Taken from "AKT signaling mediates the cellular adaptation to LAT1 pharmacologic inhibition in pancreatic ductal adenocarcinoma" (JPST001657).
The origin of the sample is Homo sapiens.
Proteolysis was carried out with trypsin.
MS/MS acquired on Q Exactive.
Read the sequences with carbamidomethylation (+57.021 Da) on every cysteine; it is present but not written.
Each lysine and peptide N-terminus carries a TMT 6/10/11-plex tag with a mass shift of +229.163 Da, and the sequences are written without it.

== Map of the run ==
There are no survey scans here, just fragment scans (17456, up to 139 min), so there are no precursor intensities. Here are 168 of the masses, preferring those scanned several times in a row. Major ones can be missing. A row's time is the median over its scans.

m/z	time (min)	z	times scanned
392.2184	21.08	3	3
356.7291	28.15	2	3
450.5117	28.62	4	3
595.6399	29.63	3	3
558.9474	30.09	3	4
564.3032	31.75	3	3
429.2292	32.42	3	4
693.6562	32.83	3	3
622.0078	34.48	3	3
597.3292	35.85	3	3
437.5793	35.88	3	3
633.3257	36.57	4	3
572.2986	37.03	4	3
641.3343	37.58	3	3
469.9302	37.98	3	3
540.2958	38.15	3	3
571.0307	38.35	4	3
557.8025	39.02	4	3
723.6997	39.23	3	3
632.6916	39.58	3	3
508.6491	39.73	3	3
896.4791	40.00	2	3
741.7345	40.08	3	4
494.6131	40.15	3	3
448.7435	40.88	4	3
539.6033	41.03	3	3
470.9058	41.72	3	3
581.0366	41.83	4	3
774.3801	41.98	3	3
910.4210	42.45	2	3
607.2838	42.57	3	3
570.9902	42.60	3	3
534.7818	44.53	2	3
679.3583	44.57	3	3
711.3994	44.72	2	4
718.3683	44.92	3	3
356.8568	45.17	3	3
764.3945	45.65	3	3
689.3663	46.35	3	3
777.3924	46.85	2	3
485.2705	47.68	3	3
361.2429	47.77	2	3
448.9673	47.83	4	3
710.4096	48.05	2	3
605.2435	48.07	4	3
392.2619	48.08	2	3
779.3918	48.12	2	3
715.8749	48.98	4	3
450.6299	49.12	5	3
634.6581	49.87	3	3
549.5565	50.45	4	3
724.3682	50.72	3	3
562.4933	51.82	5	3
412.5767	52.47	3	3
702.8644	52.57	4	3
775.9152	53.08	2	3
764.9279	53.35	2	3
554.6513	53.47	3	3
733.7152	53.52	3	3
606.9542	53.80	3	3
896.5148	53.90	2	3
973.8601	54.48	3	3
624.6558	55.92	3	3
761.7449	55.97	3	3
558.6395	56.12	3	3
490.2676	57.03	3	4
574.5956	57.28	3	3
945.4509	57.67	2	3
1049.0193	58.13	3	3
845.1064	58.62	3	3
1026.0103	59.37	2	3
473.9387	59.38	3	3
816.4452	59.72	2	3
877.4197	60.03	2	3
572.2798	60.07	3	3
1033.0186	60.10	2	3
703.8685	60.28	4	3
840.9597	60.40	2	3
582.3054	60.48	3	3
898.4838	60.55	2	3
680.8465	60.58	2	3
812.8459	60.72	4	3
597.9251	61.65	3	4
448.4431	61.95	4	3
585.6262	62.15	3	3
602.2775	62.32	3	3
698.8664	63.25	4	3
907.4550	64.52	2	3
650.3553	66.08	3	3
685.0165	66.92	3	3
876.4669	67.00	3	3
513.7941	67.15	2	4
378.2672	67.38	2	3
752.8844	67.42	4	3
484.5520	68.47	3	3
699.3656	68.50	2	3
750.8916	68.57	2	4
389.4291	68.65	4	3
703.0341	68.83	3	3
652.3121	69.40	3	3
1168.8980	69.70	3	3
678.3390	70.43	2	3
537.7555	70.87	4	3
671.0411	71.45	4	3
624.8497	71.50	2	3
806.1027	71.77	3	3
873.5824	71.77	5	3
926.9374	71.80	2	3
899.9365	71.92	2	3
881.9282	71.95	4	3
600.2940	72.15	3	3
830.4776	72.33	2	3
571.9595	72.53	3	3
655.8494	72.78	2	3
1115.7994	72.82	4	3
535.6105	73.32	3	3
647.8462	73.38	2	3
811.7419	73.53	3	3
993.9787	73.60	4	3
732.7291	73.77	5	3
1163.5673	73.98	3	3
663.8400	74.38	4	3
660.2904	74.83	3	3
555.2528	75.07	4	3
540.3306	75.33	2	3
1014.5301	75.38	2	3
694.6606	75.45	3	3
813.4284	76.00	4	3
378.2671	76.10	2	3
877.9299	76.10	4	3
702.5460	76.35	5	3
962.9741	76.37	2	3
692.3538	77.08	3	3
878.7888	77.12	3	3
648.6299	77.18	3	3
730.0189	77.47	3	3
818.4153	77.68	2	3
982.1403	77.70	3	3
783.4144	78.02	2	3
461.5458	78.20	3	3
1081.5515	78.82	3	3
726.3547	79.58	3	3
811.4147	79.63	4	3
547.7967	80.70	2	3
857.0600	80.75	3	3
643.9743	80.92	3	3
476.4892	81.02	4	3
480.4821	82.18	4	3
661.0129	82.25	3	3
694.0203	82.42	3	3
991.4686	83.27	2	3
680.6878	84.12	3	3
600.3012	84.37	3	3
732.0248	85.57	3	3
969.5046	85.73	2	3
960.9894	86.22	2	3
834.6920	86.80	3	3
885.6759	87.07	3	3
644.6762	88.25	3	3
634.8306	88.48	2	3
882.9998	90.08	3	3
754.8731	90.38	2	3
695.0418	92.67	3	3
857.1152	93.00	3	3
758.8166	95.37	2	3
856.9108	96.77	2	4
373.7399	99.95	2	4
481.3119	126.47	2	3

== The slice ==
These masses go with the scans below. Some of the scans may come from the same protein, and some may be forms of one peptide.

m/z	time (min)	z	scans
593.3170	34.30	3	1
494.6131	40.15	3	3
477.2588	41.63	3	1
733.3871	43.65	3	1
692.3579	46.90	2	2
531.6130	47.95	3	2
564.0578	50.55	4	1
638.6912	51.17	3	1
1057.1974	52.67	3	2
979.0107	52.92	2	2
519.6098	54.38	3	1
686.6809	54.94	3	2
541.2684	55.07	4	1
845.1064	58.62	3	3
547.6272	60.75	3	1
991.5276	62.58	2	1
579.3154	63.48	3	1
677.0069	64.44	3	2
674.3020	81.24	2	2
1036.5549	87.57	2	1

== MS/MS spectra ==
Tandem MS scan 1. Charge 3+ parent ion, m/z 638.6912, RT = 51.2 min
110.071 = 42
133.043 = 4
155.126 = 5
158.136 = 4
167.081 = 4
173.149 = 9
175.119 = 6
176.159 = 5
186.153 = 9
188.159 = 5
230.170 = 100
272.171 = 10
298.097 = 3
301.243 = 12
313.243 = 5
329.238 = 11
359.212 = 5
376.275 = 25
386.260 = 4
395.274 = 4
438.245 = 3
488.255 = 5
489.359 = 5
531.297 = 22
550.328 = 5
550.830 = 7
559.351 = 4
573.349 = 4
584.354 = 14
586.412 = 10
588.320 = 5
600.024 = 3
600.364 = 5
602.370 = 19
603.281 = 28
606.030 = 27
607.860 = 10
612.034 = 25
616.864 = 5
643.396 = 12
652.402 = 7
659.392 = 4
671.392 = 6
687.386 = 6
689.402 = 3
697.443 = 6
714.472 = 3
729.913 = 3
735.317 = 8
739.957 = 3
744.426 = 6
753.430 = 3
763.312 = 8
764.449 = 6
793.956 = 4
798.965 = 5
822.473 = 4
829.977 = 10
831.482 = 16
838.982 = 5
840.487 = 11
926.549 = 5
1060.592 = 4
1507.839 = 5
Assignment: VSDGVTKS[+79.9663]PEK, 90%; else VSDGVT[+79.9663]KSPEK, 5%
From: Microtubule-associated protein 2 (MAP2, P11137)
Fragment assignments, taking the likeliest candidate: 230.17 is cleaved tag, 301.24 is a1, 329.24 is b1, 376.28 is y1, 531.30 is b3, 573.35 is b7++, 584.35 is y3-H2O, 588.32 is b4, 602.37 is y3, 606.03 is p-H3PO4+++, 607.86 is b8-H3PO4++, 643.40 is y8-H3PO4++, 659.39 is a5, 671.39 is y4-H3PO4, 687.39 is b5, 744.43 is y10-H3PO4++

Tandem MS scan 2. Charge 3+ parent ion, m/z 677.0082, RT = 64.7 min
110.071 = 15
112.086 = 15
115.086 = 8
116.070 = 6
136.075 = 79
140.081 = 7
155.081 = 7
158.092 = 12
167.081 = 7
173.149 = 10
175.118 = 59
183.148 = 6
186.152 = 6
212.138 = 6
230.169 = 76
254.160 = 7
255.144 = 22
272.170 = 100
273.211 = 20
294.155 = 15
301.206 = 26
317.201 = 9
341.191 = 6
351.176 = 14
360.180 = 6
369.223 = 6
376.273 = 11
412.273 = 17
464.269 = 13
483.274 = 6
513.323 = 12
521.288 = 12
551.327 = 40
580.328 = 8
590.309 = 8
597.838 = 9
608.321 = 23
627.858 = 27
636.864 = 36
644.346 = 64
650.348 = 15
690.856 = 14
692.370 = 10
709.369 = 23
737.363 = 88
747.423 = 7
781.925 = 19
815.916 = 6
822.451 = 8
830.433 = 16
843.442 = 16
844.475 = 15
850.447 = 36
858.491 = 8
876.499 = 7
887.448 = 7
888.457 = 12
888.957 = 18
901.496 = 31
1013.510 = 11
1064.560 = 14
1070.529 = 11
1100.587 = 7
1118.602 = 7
Assignment: AYGSELYGPGRPLS[+79.9663]PR, 99%
From: TANK-binding kinase 1-binding protein 1 (TBKBP1, A7MCY6)
Fragment assignments: 112.09 is imm(R-NH3), 136.08 is imm(Y), 155.08 is internal-GP, 158.09 is y1-NH3, 175.12 is y1, 230.17 is cleaved tag, 254.16 is y2-H2O, 255.14 is y2-NH3, 272.17 is y2, 273.21 is a1, 301.21 is b1, 341.19 is y3-H3PO4, 464.27 is b2, 521.29 is b3, 551.33 is y5-H3PO4, 580.33 is a4, 590.31 is b4-H2O, 597.84 is y11-H3PO4++, 608.32 is b4, 644.35 is p-H3PO4+++, 690.86 is b11++, 709.37 is a5, 737.36 is b5, 815.92 is y15-H3PO4++, 822.45 is a6, 830.43 is b14-H3PO4++, 850.45 is b6, 1013.51 is b7, 1070.53 is b8

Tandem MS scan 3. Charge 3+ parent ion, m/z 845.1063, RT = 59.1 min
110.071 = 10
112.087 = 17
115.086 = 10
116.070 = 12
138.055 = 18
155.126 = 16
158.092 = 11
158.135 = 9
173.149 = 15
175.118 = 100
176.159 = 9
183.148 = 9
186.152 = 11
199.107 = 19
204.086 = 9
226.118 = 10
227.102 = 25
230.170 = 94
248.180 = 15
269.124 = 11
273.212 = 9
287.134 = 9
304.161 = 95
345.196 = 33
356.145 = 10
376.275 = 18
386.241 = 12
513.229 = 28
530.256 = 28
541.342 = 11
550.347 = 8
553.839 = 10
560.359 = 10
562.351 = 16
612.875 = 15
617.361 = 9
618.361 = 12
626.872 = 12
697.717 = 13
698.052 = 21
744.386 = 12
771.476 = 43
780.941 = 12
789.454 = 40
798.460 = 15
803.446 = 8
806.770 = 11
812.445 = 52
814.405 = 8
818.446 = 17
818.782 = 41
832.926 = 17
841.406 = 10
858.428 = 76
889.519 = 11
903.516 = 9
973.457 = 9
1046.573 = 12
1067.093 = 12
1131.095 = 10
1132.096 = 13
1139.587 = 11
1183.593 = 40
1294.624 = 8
Assignment: DKS[+79.9663]PVREPIDNLTPEER, 99%
From: RNA-binding protein 39 (RBM39, Q14498)
Fragment assignments: 112.09 is imm(R-NH3), 158.09 is y1-NH3, 175.12 is y1, 199.11 is internal-TP, 227.10 is internal-EP, 230.17 is cleaved tag, 287.13 is y2-NH3, 304.16 is y2, 345.20 is b1, 356.15 is internal-PEE, 386.24 is b3-H3PO4++, 513.23 is y4-NH3, 530.26 is y4, 562.35 is b6-H3PO4++, 626.87 is b7-H3PO4++, 744.39 is y6, 771.48 is b3-H3PO4, 789.45 is b10-H3PO4++, 812.45 is p-H3PO4+++, 832.93 is y14++, 841.41 is y7-NH3, 858.43 is y7, 973.46 is y8, 1183.59 is y10, 1294.62 is y11-H2O

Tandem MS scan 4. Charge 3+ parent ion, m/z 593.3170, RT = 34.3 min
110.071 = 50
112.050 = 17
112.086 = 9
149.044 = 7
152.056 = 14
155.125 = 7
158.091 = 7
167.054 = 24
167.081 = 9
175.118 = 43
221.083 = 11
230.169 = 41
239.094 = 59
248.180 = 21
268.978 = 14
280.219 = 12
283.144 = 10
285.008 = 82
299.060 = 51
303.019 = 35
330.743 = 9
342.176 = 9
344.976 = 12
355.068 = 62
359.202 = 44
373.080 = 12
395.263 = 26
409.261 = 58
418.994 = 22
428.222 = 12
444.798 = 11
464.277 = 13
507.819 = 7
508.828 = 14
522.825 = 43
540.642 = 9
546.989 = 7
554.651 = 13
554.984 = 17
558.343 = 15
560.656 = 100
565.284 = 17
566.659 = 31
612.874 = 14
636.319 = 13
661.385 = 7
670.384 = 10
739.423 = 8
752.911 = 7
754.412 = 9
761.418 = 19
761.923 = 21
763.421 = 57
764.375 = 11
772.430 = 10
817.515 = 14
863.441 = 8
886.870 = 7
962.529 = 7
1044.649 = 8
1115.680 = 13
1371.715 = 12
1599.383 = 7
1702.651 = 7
Assignment: KTEVQAHS[+79.9663]PSR, 99%
From: Microtubule-associated protein 2 (MAP2, P11137)
Fragment assignments: 110.07 is imm(H), 112.09 is imm(R-NH3), 158.09 is y1-NH3, 175.12 is y1, 230.17 is cleaved tag, 283.14 is y5-H3PO4++, 342.18 is y3-NH3, 359.20 is y3, 409.26 is b3++, 428.22 is y4-H3PO4, 522.83 is b5++, 558.34 is b6++, 560.66 is p-H3PO4+++, 565.28 is y5-H3PO4, 636.32 is y6-H3PO4, 661.39 is b8-H3PO4++, 764.38 is y7-H3PO4, 817.52 is b3, 863.44 is y8-H3PO4, 1044.65 is b5, 1115.68 is b6

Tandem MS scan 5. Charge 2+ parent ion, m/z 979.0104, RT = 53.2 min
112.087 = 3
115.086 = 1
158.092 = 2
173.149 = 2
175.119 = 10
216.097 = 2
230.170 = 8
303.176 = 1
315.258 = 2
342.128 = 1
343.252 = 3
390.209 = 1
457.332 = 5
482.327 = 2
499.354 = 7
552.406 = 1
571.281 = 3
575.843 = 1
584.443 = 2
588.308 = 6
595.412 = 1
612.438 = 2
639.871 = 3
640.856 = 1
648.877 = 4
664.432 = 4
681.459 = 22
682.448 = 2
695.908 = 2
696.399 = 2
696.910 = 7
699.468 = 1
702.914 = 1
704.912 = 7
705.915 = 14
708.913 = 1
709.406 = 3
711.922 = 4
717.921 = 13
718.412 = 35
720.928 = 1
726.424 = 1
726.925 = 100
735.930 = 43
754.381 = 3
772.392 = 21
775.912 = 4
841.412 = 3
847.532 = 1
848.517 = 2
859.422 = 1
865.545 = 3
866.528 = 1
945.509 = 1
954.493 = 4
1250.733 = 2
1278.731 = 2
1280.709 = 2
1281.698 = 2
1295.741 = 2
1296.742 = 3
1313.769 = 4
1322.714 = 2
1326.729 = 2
Assignment: none found

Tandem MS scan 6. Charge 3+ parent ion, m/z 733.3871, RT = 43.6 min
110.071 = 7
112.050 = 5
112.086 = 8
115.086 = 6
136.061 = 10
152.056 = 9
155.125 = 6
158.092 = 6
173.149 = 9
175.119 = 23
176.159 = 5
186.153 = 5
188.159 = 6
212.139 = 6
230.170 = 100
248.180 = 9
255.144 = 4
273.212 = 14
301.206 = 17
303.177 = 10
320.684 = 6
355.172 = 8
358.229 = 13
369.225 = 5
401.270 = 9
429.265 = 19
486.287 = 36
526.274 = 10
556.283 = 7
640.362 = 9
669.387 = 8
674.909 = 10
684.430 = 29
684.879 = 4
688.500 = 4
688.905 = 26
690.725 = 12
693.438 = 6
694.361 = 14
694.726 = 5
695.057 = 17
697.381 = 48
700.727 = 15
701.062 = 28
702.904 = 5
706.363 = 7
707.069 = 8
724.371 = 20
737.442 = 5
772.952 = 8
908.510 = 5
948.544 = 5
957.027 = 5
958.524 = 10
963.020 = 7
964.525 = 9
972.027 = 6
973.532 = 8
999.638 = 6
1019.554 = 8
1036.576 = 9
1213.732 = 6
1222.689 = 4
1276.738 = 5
Assignment: AGAGPGGPPQKPAPSS[+79.9663]QR, 60%; else AGAGPGGPPQKPAPS[+79.9663]SQR, 40%
From: U3 small nucleolar RNA-associated protein 18 homolog (UTP18, Q9Y5J1)
Fragment assignments, taking the likeliest candidate: 112.09 is imm(R-NH3), 158.09 is y1-NH3, 175.12 is y1, 230.17 is cleaved tag, 273.21 is a1, 301.21 is b1, 303.18 is y2, 358.23 is b2, 401.27 is a3, 429.27 is b3, 486.29 is b4, 556.28 is y5-H3PO4, 640.36 is b6, 669.39 is a7, 688.91 is b11++, 697.38 is b7, 700.73 is p-H3PO4+++, 701.06 is p-H3PO4+++ 13C, 724.37 is y7-H3PO4, 772.95 is b13++, 1019.55 is b10

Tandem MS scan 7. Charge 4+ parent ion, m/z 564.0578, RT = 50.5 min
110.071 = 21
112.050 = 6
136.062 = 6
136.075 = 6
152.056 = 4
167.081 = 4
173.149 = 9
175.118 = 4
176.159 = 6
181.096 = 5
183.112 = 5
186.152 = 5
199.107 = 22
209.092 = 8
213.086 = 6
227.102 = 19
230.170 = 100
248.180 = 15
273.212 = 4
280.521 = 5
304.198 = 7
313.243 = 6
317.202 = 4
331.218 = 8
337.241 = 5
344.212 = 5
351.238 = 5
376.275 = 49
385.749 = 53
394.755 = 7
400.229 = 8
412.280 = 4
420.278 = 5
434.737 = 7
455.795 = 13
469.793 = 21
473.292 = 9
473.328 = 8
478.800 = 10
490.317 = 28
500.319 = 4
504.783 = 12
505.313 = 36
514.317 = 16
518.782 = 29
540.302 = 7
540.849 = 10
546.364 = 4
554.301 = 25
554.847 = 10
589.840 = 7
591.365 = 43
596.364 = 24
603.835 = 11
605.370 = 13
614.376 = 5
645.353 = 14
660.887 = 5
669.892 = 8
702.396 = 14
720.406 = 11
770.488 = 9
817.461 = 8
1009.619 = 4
Assignment: NKS[+79.9663]PAAVTEPETNK, 99%
From: Katanin p60 ATPase-containing subunit A1 (KATNA1, O75449)
Fragment assignments: 199.11 is internal-EP-CO, 209.09 is internal-EP-H2O, 227.10 is internal-EP, 230.17 is cleaved tag, 344.21 is b1, 351.24 is b2++, 376.28 is y1, 385.75 is b3-H3PO4++, 400.23 is y5-H2O++, 434.74 is b3++, 469.79 is b5-H3PO4++, 473.29 is y2-NH3, 490.32 is y2, 505.31 is b6-H3PO4++, 518.78 is b5++, 554.30 is b6++, 554.85 is b7-H3PO4++, 591.37 is y3, 603.84 is b7++, 605.37 is b8-H3PO4++, 645.35 is b8-H2O++, 669.89 is b9-H3PO4++, 702.40 is y4-H2O, 720.41 is y4, 770.49 is b3-H3PO4, 817.46 is y5, 1009.62 is b6-H3PO4

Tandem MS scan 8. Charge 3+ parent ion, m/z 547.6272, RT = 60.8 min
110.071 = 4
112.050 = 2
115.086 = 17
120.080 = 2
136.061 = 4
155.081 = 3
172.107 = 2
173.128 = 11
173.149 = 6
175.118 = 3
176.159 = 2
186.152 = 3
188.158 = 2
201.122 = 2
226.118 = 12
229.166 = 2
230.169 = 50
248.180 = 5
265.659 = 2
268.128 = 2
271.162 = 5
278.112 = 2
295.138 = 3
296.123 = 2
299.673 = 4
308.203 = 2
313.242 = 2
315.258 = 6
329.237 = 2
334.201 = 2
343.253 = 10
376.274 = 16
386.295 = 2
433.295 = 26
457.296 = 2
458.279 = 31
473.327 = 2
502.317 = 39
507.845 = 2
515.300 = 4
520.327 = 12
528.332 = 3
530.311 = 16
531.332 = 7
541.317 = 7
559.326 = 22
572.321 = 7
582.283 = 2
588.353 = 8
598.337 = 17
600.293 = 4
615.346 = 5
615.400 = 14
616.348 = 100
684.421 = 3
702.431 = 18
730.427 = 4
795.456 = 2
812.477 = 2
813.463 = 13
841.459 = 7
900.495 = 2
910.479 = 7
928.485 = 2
Assignment: LDTGPQSLS[+79.9663]GK, 99%
From: General transcription factor IIF subunit 1 (GTF2F1, P35269)
Fragment assignments: 155.08 is internal-GP, 173.13 is internal-SL-CO, 201.12 is internal-SL, 226.12 is internal-PQ, 230.17 is cleaved tag, 308.20 is y4-H3PO4++, 315.26 is a1, 343.25 is b1, 376.27 is y1, 433.30 is y2, 458.28 is b2, 502.32 is y3-H3PO4, 531.33 is a3, 541.32 is b3-H2O, 559.33 is b3, 582.28 is y3-H2O, 588.35 is a4, 598.34 is b4-H2O, 600.29 is y3, 615.40 is y4-H3PO4, 616.35 is b4, 702.43 is y5-H3PO4, 813.46 is a6, 841.46 is b6, 900.50 is a7, 910.48 is b7-H2O, 928.49 is b7

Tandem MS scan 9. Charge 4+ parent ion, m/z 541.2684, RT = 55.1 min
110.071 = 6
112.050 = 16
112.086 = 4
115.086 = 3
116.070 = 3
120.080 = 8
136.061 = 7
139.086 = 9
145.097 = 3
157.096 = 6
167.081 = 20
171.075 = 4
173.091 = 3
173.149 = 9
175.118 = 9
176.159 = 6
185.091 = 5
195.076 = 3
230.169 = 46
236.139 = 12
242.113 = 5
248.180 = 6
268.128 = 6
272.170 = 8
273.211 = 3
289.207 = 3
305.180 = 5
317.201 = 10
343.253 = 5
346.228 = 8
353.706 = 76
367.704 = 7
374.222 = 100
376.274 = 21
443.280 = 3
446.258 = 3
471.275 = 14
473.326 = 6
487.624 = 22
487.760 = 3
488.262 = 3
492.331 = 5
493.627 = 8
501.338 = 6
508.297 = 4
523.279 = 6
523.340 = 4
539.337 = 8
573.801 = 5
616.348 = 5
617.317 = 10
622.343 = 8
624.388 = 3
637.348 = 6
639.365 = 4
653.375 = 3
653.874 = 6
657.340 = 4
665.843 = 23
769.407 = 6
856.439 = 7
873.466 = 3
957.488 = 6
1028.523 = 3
Assignment: SGPPS[+79.9663]PPSTATSFGGPRPR, 99%
From: Helicase SRCAP (SRCAP, Q6ZRS2)
Fragment assignments: 112.09 is imm(R-NH3), 120.08 is imm(F), 145.10 is internal-TA-CO, 157.10 is internal-PS-CO, 167.08 is internal-PS-H2O, 173.09 is internal-TA, 175.12 is y1, 185.09 is internal-PS, 230.17 is cleaved tag, 272.17 is y2, 289.21 is a1, 317.20 is b1, 346.23 is a2, 374.22 is b2, 443.28 is a3, 471.28 is b3, 487.76 is y9++, 488.26 is y9++ 13C, 508.30 is y4-NH3, 523.28 is y10++, 573.80 is y11++, 617.32 is y12++, 622.34 is y6-NH3, 637.35 is b5-H3PO4, 639.37 is y6, 665.84 is y13++, 769.41 is y7-NH3, 856.44 is y8-NH3, 873.47 is y8, 957.49 is y9-NH3, 1028.52 is y10-NH3

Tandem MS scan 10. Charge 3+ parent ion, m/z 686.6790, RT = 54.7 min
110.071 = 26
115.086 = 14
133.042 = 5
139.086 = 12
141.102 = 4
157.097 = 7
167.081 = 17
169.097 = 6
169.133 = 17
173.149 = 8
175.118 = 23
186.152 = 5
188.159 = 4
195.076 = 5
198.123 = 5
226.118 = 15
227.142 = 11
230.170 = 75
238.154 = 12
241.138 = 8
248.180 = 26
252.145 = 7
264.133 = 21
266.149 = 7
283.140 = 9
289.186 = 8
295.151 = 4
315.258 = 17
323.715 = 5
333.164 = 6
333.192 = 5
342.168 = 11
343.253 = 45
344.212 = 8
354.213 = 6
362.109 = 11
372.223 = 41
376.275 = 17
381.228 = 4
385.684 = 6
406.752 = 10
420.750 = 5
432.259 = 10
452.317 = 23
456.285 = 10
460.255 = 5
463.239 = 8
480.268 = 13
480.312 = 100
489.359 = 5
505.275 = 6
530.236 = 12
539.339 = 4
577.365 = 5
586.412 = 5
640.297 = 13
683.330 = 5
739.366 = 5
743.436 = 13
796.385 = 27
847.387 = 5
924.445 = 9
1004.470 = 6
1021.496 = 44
Assignment: LHPPS[+79.9663]PVPQGVCPAHR, 99%
From: E3 ubiquitin-protein ligase TRIM11 (TRIM11, Q96F44)
Fragment assignments: 110.07 is imm(H), 133.04 is imm(C(cam)), 141.10 is internal-PA-CO, 157.10 is internal-GV, 169.10 is internal-PA, 175.12 is y1, 198.12 is internal-PQ-CO, 226.12 is internal-PQ, 230.17 is cleaved tag, 283.14 is internal-PQG, 289.19 is b3++, 295.15 is y2-NH3, 315.26 is a1, 343.25 is b1, 362.11 is internal-PPS[+79.9663], 372.22 is b5-H3PO4++, 420.75 is b6-H3PO4++, 452.32 is a2, 463.24 is y4-NH3, 480.27 is y4, 480.31 is b2, 577.37 is b3, 640.30 is y5, 739.37 is y6, 743.44 is b5-H3PO4, 796.39 is y7, 924.45 is y8, 1004.47 is y9-NH3, 1021.50 is y9

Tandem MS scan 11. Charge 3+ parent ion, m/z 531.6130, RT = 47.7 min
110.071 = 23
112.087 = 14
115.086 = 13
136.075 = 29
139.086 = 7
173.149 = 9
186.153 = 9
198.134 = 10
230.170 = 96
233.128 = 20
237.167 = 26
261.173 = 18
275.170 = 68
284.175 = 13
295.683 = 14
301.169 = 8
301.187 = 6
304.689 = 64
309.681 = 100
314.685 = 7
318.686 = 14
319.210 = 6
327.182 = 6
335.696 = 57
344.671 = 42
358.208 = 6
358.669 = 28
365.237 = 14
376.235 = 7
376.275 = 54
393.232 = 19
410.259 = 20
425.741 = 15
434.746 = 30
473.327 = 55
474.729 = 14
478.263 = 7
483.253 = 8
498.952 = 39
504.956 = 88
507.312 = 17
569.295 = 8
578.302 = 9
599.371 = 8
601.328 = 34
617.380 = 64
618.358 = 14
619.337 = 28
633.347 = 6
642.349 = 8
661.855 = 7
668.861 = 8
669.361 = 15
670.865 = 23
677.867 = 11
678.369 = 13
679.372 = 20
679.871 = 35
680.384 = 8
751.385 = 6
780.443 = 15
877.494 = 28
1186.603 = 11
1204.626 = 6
Assignment: YRS[+79.9663]PYSGPK, 99%
From: RNA-binding protein 39 (RBM39, Q14498)
Fragment assignments: 112.09 is imm(R-NH3), 136.08 is imm(Y), 230.17 is cleaved tag, 237.17 is y2++, 275.17 is b2++, 309.68 is b3-H3PO4++, 358.21 is b4-H3PO4++, 358.67 is b3++, 365.24 is a1, 376.28 is y1, 393.23 is b1, 473.33 is y2, 483.25 is b6-H3PO4++, 498.95 is p-H3PO4+++, 599.37 is y4-H2O, 617.38 is y4, 618.36 is b3-H3PO4, 780.44 is y5, 877.49 is y6

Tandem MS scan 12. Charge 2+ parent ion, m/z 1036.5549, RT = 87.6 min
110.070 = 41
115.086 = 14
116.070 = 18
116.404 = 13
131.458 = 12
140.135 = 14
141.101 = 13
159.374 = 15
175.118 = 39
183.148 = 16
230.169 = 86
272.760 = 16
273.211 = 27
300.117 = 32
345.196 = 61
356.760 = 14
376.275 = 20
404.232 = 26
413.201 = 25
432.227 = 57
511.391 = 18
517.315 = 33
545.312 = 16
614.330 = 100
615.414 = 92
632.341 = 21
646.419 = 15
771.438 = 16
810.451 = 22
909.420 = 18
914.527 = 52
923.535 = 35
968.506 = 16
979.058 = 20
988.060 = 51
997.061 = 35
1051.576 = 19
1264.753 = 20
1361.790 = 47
Assignment: DSLS[+79.9663]PVLHPSDLILTR, 99%
From: GPN-loop GTPase 1 (GPN1, Q9HCN4)
Fragment assignments: 110.07 is imm(H), 175.12 is y1, 230.17 is cleaved tag, 300.12 is internal-PSD, 345.20 is b1, 404.23 is a2, 413.20 is internal-PSDL, 432.23 is b2, 517.32 is a3, 545.31 is b3, 614.33 is b4-H3PO4, 615.41 is y5, 810.45 is b6-H3PO4, 914.53 is y8, 923.54 is b7-H3PO4, 1051.58 is y9

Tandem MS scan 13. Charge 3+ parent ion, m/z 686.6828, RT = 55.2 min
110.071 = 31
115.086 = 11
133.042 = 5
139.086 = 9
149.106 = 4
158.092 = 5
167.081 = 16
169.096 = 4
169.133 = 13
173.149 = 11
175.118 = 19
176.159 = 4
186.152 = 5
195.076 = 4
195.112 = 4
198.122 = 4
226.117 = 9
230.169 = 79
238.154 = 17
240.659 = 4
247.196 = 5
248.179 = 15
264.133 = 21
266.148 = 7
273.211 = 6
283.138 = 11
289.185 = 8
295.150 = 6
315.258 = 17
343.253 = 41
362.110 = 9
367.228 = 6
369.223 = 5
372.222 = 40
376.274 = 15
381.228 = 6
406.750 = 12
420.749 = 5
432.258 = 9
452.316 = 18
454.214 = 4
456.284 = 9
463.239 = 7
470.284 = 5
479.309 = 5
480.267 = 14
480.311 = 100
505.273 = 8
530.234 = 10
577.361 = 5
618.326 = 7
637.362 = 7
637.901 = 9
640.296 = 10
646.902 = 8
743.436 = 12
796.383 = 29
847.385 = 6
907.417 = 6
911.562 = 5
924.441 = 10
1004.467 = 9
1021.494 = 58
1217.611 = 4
Same precursor as scan 10. The peaks in common include scan 10's b3, b3++, y1, y4, y5, y7, y8 and y9.
Assignment: LHPPS[+79.9663]PVPQGVCPAHR, 99%
From: E3 ubiquitin-protein ligase TRIM11 (TRIM11, Q96F44)
Fragment assignments: 110.07 is imm(H), 133.04 is imm(C(cam)), 158.09 is y1-NH3, 169.10 is internal-PA, 175.12 is y1, 195.11 is internal-PP, 198.12 is internal-PQ-CO, 226.12 is internal-PQ, 230.17 is cleaved tag, 240.66 is b2++, 283.14 is internal-PQG, 289.19 is b3++, 295.15 is y2-NH3, 315.26 is a1, 343.25 is b1, 362.11 is internal-PPS[+79.9663], 372.22 is b5-H3PO4++, 420.75 is b6-H3PO4++, 452.32 is a2, 454.21 is y8-NH3++, 463.24 is y4-NH3, 470.28 is b7-H3PO4++, 480.27 is y4, 480.31 is b2, 577.36 is b3, 640.30 is y5, 743.44 is b5-H3PO4, 796.38 is y7, 907.42 is y8-NH3, 924.44 is y8, 1004.47 is y9-NH3, 1021.49 is y9, 1217.61 is y11

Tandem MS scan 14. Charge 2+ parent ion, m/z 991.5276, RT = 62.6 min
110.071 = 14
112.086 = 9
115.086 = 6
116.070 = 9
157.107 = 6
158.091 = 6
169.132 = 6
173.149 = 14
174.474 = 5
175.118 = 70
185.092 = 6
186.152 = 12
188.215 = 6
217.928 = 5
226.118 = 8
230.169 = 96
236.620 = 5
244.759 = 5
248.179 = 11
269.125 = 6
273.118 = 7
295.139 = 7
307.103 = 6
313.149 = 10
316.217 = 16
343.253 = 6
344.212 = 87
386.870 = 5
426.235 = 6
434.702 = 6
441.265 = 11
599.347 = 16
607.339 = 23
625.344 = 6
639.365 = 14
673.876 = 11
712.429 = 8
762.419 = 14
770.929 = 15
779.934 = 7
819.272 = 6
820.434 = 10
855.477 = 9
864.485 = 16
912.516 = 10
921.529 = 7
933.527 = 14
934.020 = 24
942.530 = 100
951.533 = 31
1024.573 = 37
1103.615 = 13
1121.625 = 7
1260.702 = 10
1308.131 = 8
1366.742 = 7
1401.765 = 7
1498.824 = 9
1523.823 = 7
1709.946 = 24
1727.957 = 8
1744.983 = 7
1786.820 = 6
Assignment: NPPS[+79.9663]PRPSQLPVLDR, 99%
From: Helicase SRCAP (SRCAP, Q6ZRS2)
Fragment assignments: 112.09 is imm(R-NH3), 157.11 is y1-H2O, 158.09 is y1-NH3, 175.12 is y1, 185.09 is internal-PS, 230.17 is cleaved tag, 273.12 is y2-NH3, 295.14 is internal-PSQ-H2O, 313.15 is internal-PSQ, 316.22 is a1, 344.21 is b1, 426.24 is internal-PSQL, 441.27 is b2, 599.35 is y5, 607.34 is b4-H3PO4, 639.37 is y11++, 673.88 is y12-H3PO4++, 712.43 is y6, 770.93 is y14-H3PO4++, 855.48 is b14-H3PO4++, 942.53 is p-H3PO4++, 1024.57 is y9, 1260.70 is y11-NH3, 1709.95 is b14-H3PO4

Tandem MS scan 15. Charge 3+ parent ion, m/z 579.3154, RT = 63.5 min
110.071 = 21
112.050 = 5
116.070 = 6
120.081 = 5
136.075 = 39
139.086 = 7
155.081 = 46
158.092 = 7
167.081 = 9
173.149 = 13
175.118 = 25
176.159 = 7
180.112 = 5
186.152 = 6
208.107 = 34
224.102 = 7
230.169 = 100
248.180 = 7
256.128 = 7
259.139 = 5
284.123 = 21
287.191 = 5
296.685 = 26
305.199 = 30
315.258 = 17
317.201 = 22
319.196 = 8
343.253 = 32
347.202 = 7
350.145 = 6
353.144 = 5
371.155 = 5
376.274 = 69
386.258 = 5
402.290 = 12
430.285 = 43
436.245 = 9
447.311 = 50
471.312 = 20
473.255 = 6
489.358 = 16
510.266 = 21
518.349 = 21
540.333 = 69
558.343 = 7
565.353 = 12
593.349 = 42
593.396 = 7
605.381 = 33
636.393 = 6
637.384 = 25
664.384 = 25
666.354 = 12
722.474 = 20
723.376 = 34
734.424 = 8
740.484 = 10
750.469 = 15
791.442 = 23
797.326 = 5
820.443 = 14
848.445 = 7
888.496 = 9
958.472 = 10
Assignment: LQS[+79.9663]PLPGESAAK, 99%
From: DNA-binding protein RFX7 (RFX7, Q2KHR2)
Fragment assignments: 230.17 is cleaved tag, 284.12 is internal-PGE, 315.26 is a1, 343.25 is b1, 371.16 is internal-PGES, 376.27 is y1, 430.29 is y2-NH3, 447.31 is y2, 471.31 is b2, 518.35 is y3, 540.33 is b3-H3PO4, 605.38 is y4, 637.38 is b4-H3PO4, 734.42 is y5, 750.47 is b5-H3PO4, 791.44 is y6, 848.45 is b5, 888.50 is y7

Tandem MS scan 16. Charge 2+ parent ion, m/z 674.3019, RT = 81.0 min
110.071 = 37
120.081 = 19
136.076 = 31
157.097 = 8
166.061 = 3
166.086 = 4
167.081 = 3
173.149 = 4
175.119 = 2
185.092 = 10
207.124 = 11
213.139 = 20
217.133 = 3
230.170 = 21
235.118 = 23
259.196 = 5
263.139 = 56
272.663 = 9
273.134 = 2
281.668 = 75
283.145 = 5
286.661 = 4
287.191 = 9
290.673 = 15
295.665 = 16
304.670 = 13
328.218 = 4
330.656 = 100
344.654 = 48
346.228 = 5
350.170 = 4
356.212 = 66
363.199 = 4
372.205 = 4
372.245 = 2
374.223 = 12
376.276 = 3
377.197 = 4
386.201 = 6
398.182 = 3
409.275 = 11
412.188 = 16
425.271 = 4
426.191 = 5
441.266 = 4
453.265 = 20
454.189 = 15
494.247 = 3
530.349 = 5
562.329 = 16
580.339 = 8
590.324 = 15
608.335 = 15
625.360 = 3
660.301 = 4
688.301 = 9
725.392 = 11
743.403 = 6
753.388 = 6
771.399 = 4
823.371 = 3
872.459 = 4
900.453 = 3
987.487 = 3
Assignment: GS[+79.9663]PHYFSPF, 99%
From: Serine/arginine-rich splicing factor 9 (SRSF9, Q13242)
Fragment assignments: 110.07 is imm(H), 120.08 is imm(F), 136.08 is imm(Y), 157.10 is internal-SP-CO, 166.09 is y1, 167.08 is internal-SP-H2O, 185.09 is internal-SP, 207.12 is internal-PH-CO, 230.17 is cleaved tag, 235.12 is internal-PH, 259.20 is a1, 263.14 is y2, 287.19 is b1, 295.67 is b4-H3PO4++, 344.65 is b4++, 350.17 is y3, 356.21 is b2-H3PO4, 377.20 is b5-H3PO4++, 398.18 is internal-PHY, 453.27 is b3-H3PO4, 454.19 is b2, 494.25 is b7-H3PO4++, 590.32 is b4-H3PO4, 660.30 is y5, 688.30 is b4, 753.39 is b5-H3PO4, 900.45 is b6-H3PO4, 987.49 is b7-H3PO4

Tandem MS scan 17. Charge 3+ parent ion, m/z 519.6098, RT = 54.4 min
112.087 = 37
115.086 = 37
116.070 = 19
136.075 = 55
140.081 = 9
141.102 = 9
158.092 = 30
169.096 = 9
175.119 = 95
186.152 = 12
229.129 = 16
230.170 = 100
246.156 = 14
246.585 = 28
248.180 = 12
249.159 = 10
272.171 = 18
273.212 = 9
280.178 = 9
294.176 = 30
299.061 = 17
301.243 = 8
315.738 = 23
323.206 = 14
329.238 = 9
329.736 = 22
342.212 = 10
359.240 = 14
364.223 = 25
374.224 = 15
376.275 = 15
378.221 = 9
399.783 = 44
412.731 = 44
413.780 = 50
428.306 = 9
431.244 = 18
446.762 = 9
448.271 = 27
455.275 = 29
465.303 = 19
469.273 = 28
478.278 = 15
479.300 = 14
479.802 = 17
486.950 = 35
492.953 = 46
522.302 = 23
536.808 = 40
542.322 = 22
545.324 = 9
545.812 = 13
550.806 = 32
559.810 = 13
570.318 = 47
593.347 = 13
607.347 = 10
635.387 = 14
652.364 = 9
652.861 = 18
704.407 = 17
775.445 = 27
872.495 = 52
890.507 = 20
Assignment: GSGRPAS[+79.9663]LYLAR, 99%
From: Dedicator of cytokinesis protein 6 (DOCK6, Q96HP0)
Fragment assignments: 112.09 is imm(R-NH3), 136.08 is imm(Y), 141.10 is internal-PA-CO, 158.09 is y1-NH3, 169.10 is internal-PA, 175.12 is y1, 229.13 is y2-NH3, 230.17 is cleaved tag, 246.16 is y2, 294.18 is b4++, 342.21 is y3-NH3, 359.24 is y3, 374.22 is b2, 378.22 is b6++, 412.73 is b7-H3PO4++, 431.24 is b3, 469.27 is b8-H3PO4++, 486.95 is p-H3PO4+++, 522.30 is y4, 550.81 is b9-H3PO4++, 570.32 is b4-NH3, 607.35 is b10-H3PO4++, 635.39 is y5, 704.41 is y6-H3PO4, 775.45 is y7-H3PO4, 872.50 is y8-H3PO4

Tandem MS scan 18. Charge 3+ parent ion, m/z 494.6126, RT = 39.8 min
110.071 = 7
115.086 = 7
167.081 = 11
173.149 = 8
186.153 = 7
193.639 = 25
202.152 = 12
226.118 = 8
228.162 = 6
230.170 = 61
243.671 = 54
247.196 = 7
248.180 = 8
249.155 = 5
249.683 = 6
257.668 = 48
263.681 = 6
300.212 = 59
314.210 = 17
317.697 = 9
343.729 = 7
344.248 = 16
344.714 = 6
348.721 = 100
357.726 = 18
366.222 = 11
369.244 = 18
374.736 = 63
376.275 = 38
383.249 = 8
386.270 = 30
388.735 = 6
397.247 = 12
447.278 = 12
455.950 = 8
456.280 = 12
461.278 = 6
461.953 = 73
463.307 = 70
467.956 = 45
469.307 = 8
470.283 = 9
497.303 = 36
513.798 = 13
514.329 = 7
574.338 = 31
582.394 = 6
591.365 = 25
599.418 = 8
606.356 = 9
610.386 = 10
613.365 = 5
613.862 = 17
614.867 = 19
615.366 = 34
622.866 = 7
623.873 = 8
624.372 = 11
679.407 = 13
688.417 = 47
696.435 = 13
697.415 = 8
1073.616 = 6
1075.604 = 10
Assignment: RQLS[+79.9663]PQSK, 99%
From: Zinc finger CCCH domain-containing protein 18 (ZC3H18, Q86VM9)
Fragment assignments: 193.64 is b1++, 226.12 is internal-PQ, 230.17 is cleaved tag, 249.16 is b2-NH3++, 257.67 is b2++, 314.21 is b3++, 344.71 is y4++, 348.72 is b4-H3PO4++, 376.28 is y1, 386.27 is b1, 397.25 is b5-H3PO4++, 461.28 is b6-H3PO4++, 461.95 is p-H3PO4+++, 463.31 is y2, 497.30 is b2-NH3, 514.33 is b2, 574.34 is y3-NH3, 591.37 is y3, 599.42 is a3, 610.39 is b3-NH3, 688.42 is y4, 696.44 is b4-H3PO4

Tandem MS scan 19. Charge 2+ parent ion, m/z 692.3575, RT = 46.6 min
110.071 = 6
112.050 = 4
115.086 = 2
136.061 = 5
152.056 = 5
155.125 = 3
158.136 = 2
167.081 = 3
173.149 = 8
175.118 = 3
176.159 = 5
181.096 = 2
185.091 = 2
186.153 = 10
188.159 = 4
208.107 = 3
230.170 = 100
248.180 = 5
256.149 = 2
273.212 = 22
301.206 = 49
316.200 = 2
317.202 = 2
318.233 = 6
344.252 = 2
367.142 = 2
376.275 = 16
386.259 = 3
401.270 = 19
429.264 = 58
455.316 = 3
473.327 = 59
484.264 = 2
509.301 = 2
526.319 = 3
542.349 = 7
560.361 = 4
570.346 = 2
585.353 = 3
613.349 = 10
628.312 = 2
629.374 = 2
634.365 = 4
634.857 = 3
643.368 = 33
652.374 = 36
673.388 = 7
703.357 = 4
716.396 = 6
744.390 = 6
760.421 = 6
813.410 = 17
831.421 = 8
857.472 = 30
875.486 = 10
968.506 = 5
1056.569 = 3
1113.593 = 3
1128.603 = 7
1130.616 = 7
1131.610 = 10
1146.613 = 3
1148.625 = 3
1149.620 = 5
Assignment: AQPSMS[+79.9663]PK, 99%
From: Cytoplasmic 60S subunit biogenesis factor ZNF622 (ZNF622, Q969S3)
Fragment assignments: 167.08 is internal-PS-H2O, 185.09 is internal-PS, 230.17 is cleaved tag, 273.21 is a1, 301.21 is b1, 376.28 is y1, 401.27 is a2, 429.26 is b2, 455.32 is y2-H2O, 473.33 is y2, 526.32 is b3, 542.35 is y3-H3PO4, 585.35 is a4, 613.35 is b4, 643.37 is p-H3PO4++, 673.39 is y4-H3PO4, 716.40 is a5, 744.39 is b5, 760.42 is y5-H3PO4, 813.41 is b6-H3PO4, 857.47 is y6-H3PO4

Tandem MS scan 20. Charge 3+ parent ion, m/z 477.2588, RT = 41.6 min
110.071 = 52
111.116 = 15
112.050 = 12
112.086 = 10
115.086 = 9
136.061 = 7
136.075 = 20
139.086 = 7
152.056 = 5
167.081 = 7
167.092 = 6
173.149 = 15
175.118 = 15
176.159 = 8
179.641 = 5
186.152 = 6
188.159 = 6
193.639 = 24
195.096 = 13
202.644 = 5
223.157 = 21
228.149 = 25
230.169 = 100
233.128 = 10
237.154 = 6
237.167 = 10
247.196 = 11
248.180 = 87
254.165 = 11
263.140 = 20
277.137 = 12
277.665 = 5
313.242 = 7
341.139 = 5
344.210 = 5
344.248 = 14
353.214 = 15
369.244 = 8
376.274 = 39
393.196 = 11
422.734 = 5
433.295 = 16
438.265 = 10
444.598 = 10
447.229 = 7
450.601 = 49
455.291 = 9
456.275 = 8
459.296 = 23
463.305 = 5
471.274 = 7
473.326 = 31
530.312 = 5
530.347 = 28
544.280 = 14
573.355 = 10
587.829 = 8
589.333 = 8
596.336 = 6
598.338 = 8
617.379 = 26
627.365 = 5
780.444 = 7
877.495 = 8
Against scan 11, this peptide measures about 163.06 Da lighter. The peaks in common include scan 11's y1, y2, y2++, y4, y5 and y6. Moved by the same mass, divided by the ion's charge: that scan's b2++ to 193.64 (b1++ here), b3++ to 277.14 (b2++ here).
Assignment: RS[+79.9663]PYSGPK, 98%
From: RNA-binding protein 39 (RBM39, Q14498)
Fragment assignments: 112.09 is imm(R-NH3), 136.08 is imm(Y), 193.64 is b1++, 228.15 is b2-H3PO4++, 230.17 is cleaved tag, 237.17 is y2++, 277.14 is b2++, 376.27 is y1, 444.60 is p-H3PO4+++, 455.29 is b2-H3PO4, 473.33 is y2, 530.35 is y3, 617.38 is y4, 780.44 is y5, 877.50 is y6

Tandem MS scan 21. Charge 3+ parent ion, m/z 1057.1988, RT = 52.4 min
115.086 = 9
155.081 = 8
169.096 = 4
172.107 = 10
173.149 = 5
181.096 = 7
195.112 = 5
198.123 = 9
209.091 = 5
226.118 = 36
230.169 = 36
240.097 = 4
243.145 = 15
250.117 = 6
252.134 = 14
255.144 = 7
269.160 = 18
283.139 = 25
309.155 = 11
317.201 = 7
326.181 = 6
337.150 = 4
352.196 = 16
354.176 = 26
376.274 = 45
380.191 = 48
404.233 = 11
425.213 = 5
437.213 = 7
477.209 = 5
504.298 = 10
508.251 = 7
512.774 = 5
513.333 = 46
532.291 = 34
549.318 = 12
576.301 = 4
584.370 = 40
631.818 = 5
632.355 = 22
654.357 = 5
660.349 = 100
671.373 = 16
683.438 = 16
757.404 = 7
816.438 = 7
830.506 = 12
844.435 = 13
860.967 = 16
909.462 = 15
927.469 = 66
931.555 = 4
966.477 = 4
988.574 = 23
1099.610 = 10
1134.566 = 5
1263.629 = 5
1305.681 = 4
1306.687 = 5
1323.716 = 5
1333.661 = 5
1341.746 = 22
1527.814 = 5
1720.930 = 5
Assignment: SSQQPST[+79.9663]PQQAPPGQPQQGTFVAHK, 98%
From: Zinc finger CCCH domain-containing protein 18 (ZC3H18, Q86VM9)
Fragment assignments: 155.08 is internal-PG, 169.10 is internal-AP, 195.11 is internal-PP, 198.12 is internal-QP-CO, 226.12 is internal-QP, 230.17 is cleaved tag, 252.13 is internal-PPG, 283.14 is internal-PGQ, 317.20 is b1, 354.18 is internal-QQP, 376.27 is y1, 380.19 is internal-PPGQ, 404.23 is b2, 425.21 is internal-PQQA, 504.30 is a3, 508.25 is internal-PGQPQ, 513.33 is y2, 532.29 is b3, 584.37 is y3, 632.36 is a4, 660.35 is b4, 671.37 is y10++, 683.44 is y4, 757.40 is b5, 816.44 is a6, 830.51 is y5, 844.44 is b6, 860.97 is y14++, 927.47 is b7-H3PO4, 931.56 is y6, 988.57 is y7, 1099.61 is y8-NH3, 1341.75 is y10, 1720.93 is y14

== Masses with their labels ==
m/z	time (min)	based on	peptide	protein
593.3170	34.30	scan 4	KTEVQAHS[+79.9663]PSR	MAP2
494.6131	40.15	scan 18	RQLS[+79.9663]PQSK	ZC3H18
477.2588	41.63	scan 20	RS[+79.9663]PYSGPK	RBM39
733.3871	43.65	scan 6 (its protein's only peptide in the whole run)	AGAGPGGPPQKPAPSS[+79.9663]QR (site uncertain)	UTP18 (rests on one peptide)
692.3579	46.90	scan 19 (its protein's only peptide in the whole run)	AQPSMS[+79.9663]PK	ZNF622 (rests on one peptide)
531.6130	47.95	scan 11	YRS[+79.9663]PYSGPK	RBM39
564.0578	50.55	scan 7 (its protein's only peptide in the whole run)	NKS[+79.9663]PAAVTEPETNK	KATNA1 (rests on one peptide)
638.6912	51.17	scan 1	VSDGVTKS[+79.9663]PEK (site uncertain)	MAP2
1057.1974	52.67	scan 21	SSQQPST[+79.9663]PQQAPPGQPQQGTFVAHK	ZC3H18
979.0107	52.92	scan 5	no label	-
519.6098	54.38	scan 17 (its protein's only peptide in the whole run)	GSGRPAS[+79.9663]LYLAR	DOCK6 (rests on one peptide)
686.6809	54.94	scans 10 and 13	LHPPS[+79.9663]PVPQGVCPAHR	TRIM11
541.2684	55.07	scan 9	SGPPS[+79.9663]PPSTATSFGGPRPR	SRCAP
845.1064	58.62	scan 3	DKS[+79.9663]PVREPIDNLTPEER	RBM39
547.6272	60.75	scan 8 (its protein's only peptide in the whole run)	LDTGPQSLS[+79.9663]GK	GTF2F1 (rests on one peptide)
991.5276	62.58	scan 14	NPPS[+79.9663]PRPSQLPVLDR	SRCAP
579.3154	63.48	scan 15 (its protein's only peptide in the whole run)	LQS[+79.9663]PLPGESAAK	RFX7 (rests on one peptide)
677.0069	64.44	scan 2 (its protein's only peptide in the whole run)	AYGSELYGPGRPLS[+79.9663]PR	TBKBP1 (rests on one peptide)
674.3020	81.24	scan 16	GS[+79.9663]PHYFSPF	SRSF9
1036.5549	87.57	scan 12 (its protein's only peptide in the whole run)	DSLS[+79.9663]PVLHPSDLILTR	GPN1 (rests on one peptide)

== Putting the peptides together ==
- Scans 1 and 4: 2 peptides of Microtubule-associated protein 2 (MAP2, P11137). These scans cover residues 1473-1483 and 1527-1537 of its 1827 residues.
- Scans 3, 11 and 20: 3 peptides of RNA-binding protein 39 (RBM39, Q14498). These scans cover residues 95-103 and 134-150 of its 530 residues.
- Scans 9 and 14: 2 peptides of Helicase SRCAP (SRCAP, Q6ZRS2). These scans cover residues 1855-1873 and 3013-3027 of its 3230 residues.
- Scans 18 and 21: 2 peptides of Zinc finger CCCH domain-containing protein 18 (ZC3H18, Q86VM9). These scans cover residues 790-814 and 890-897 of its 953 residues.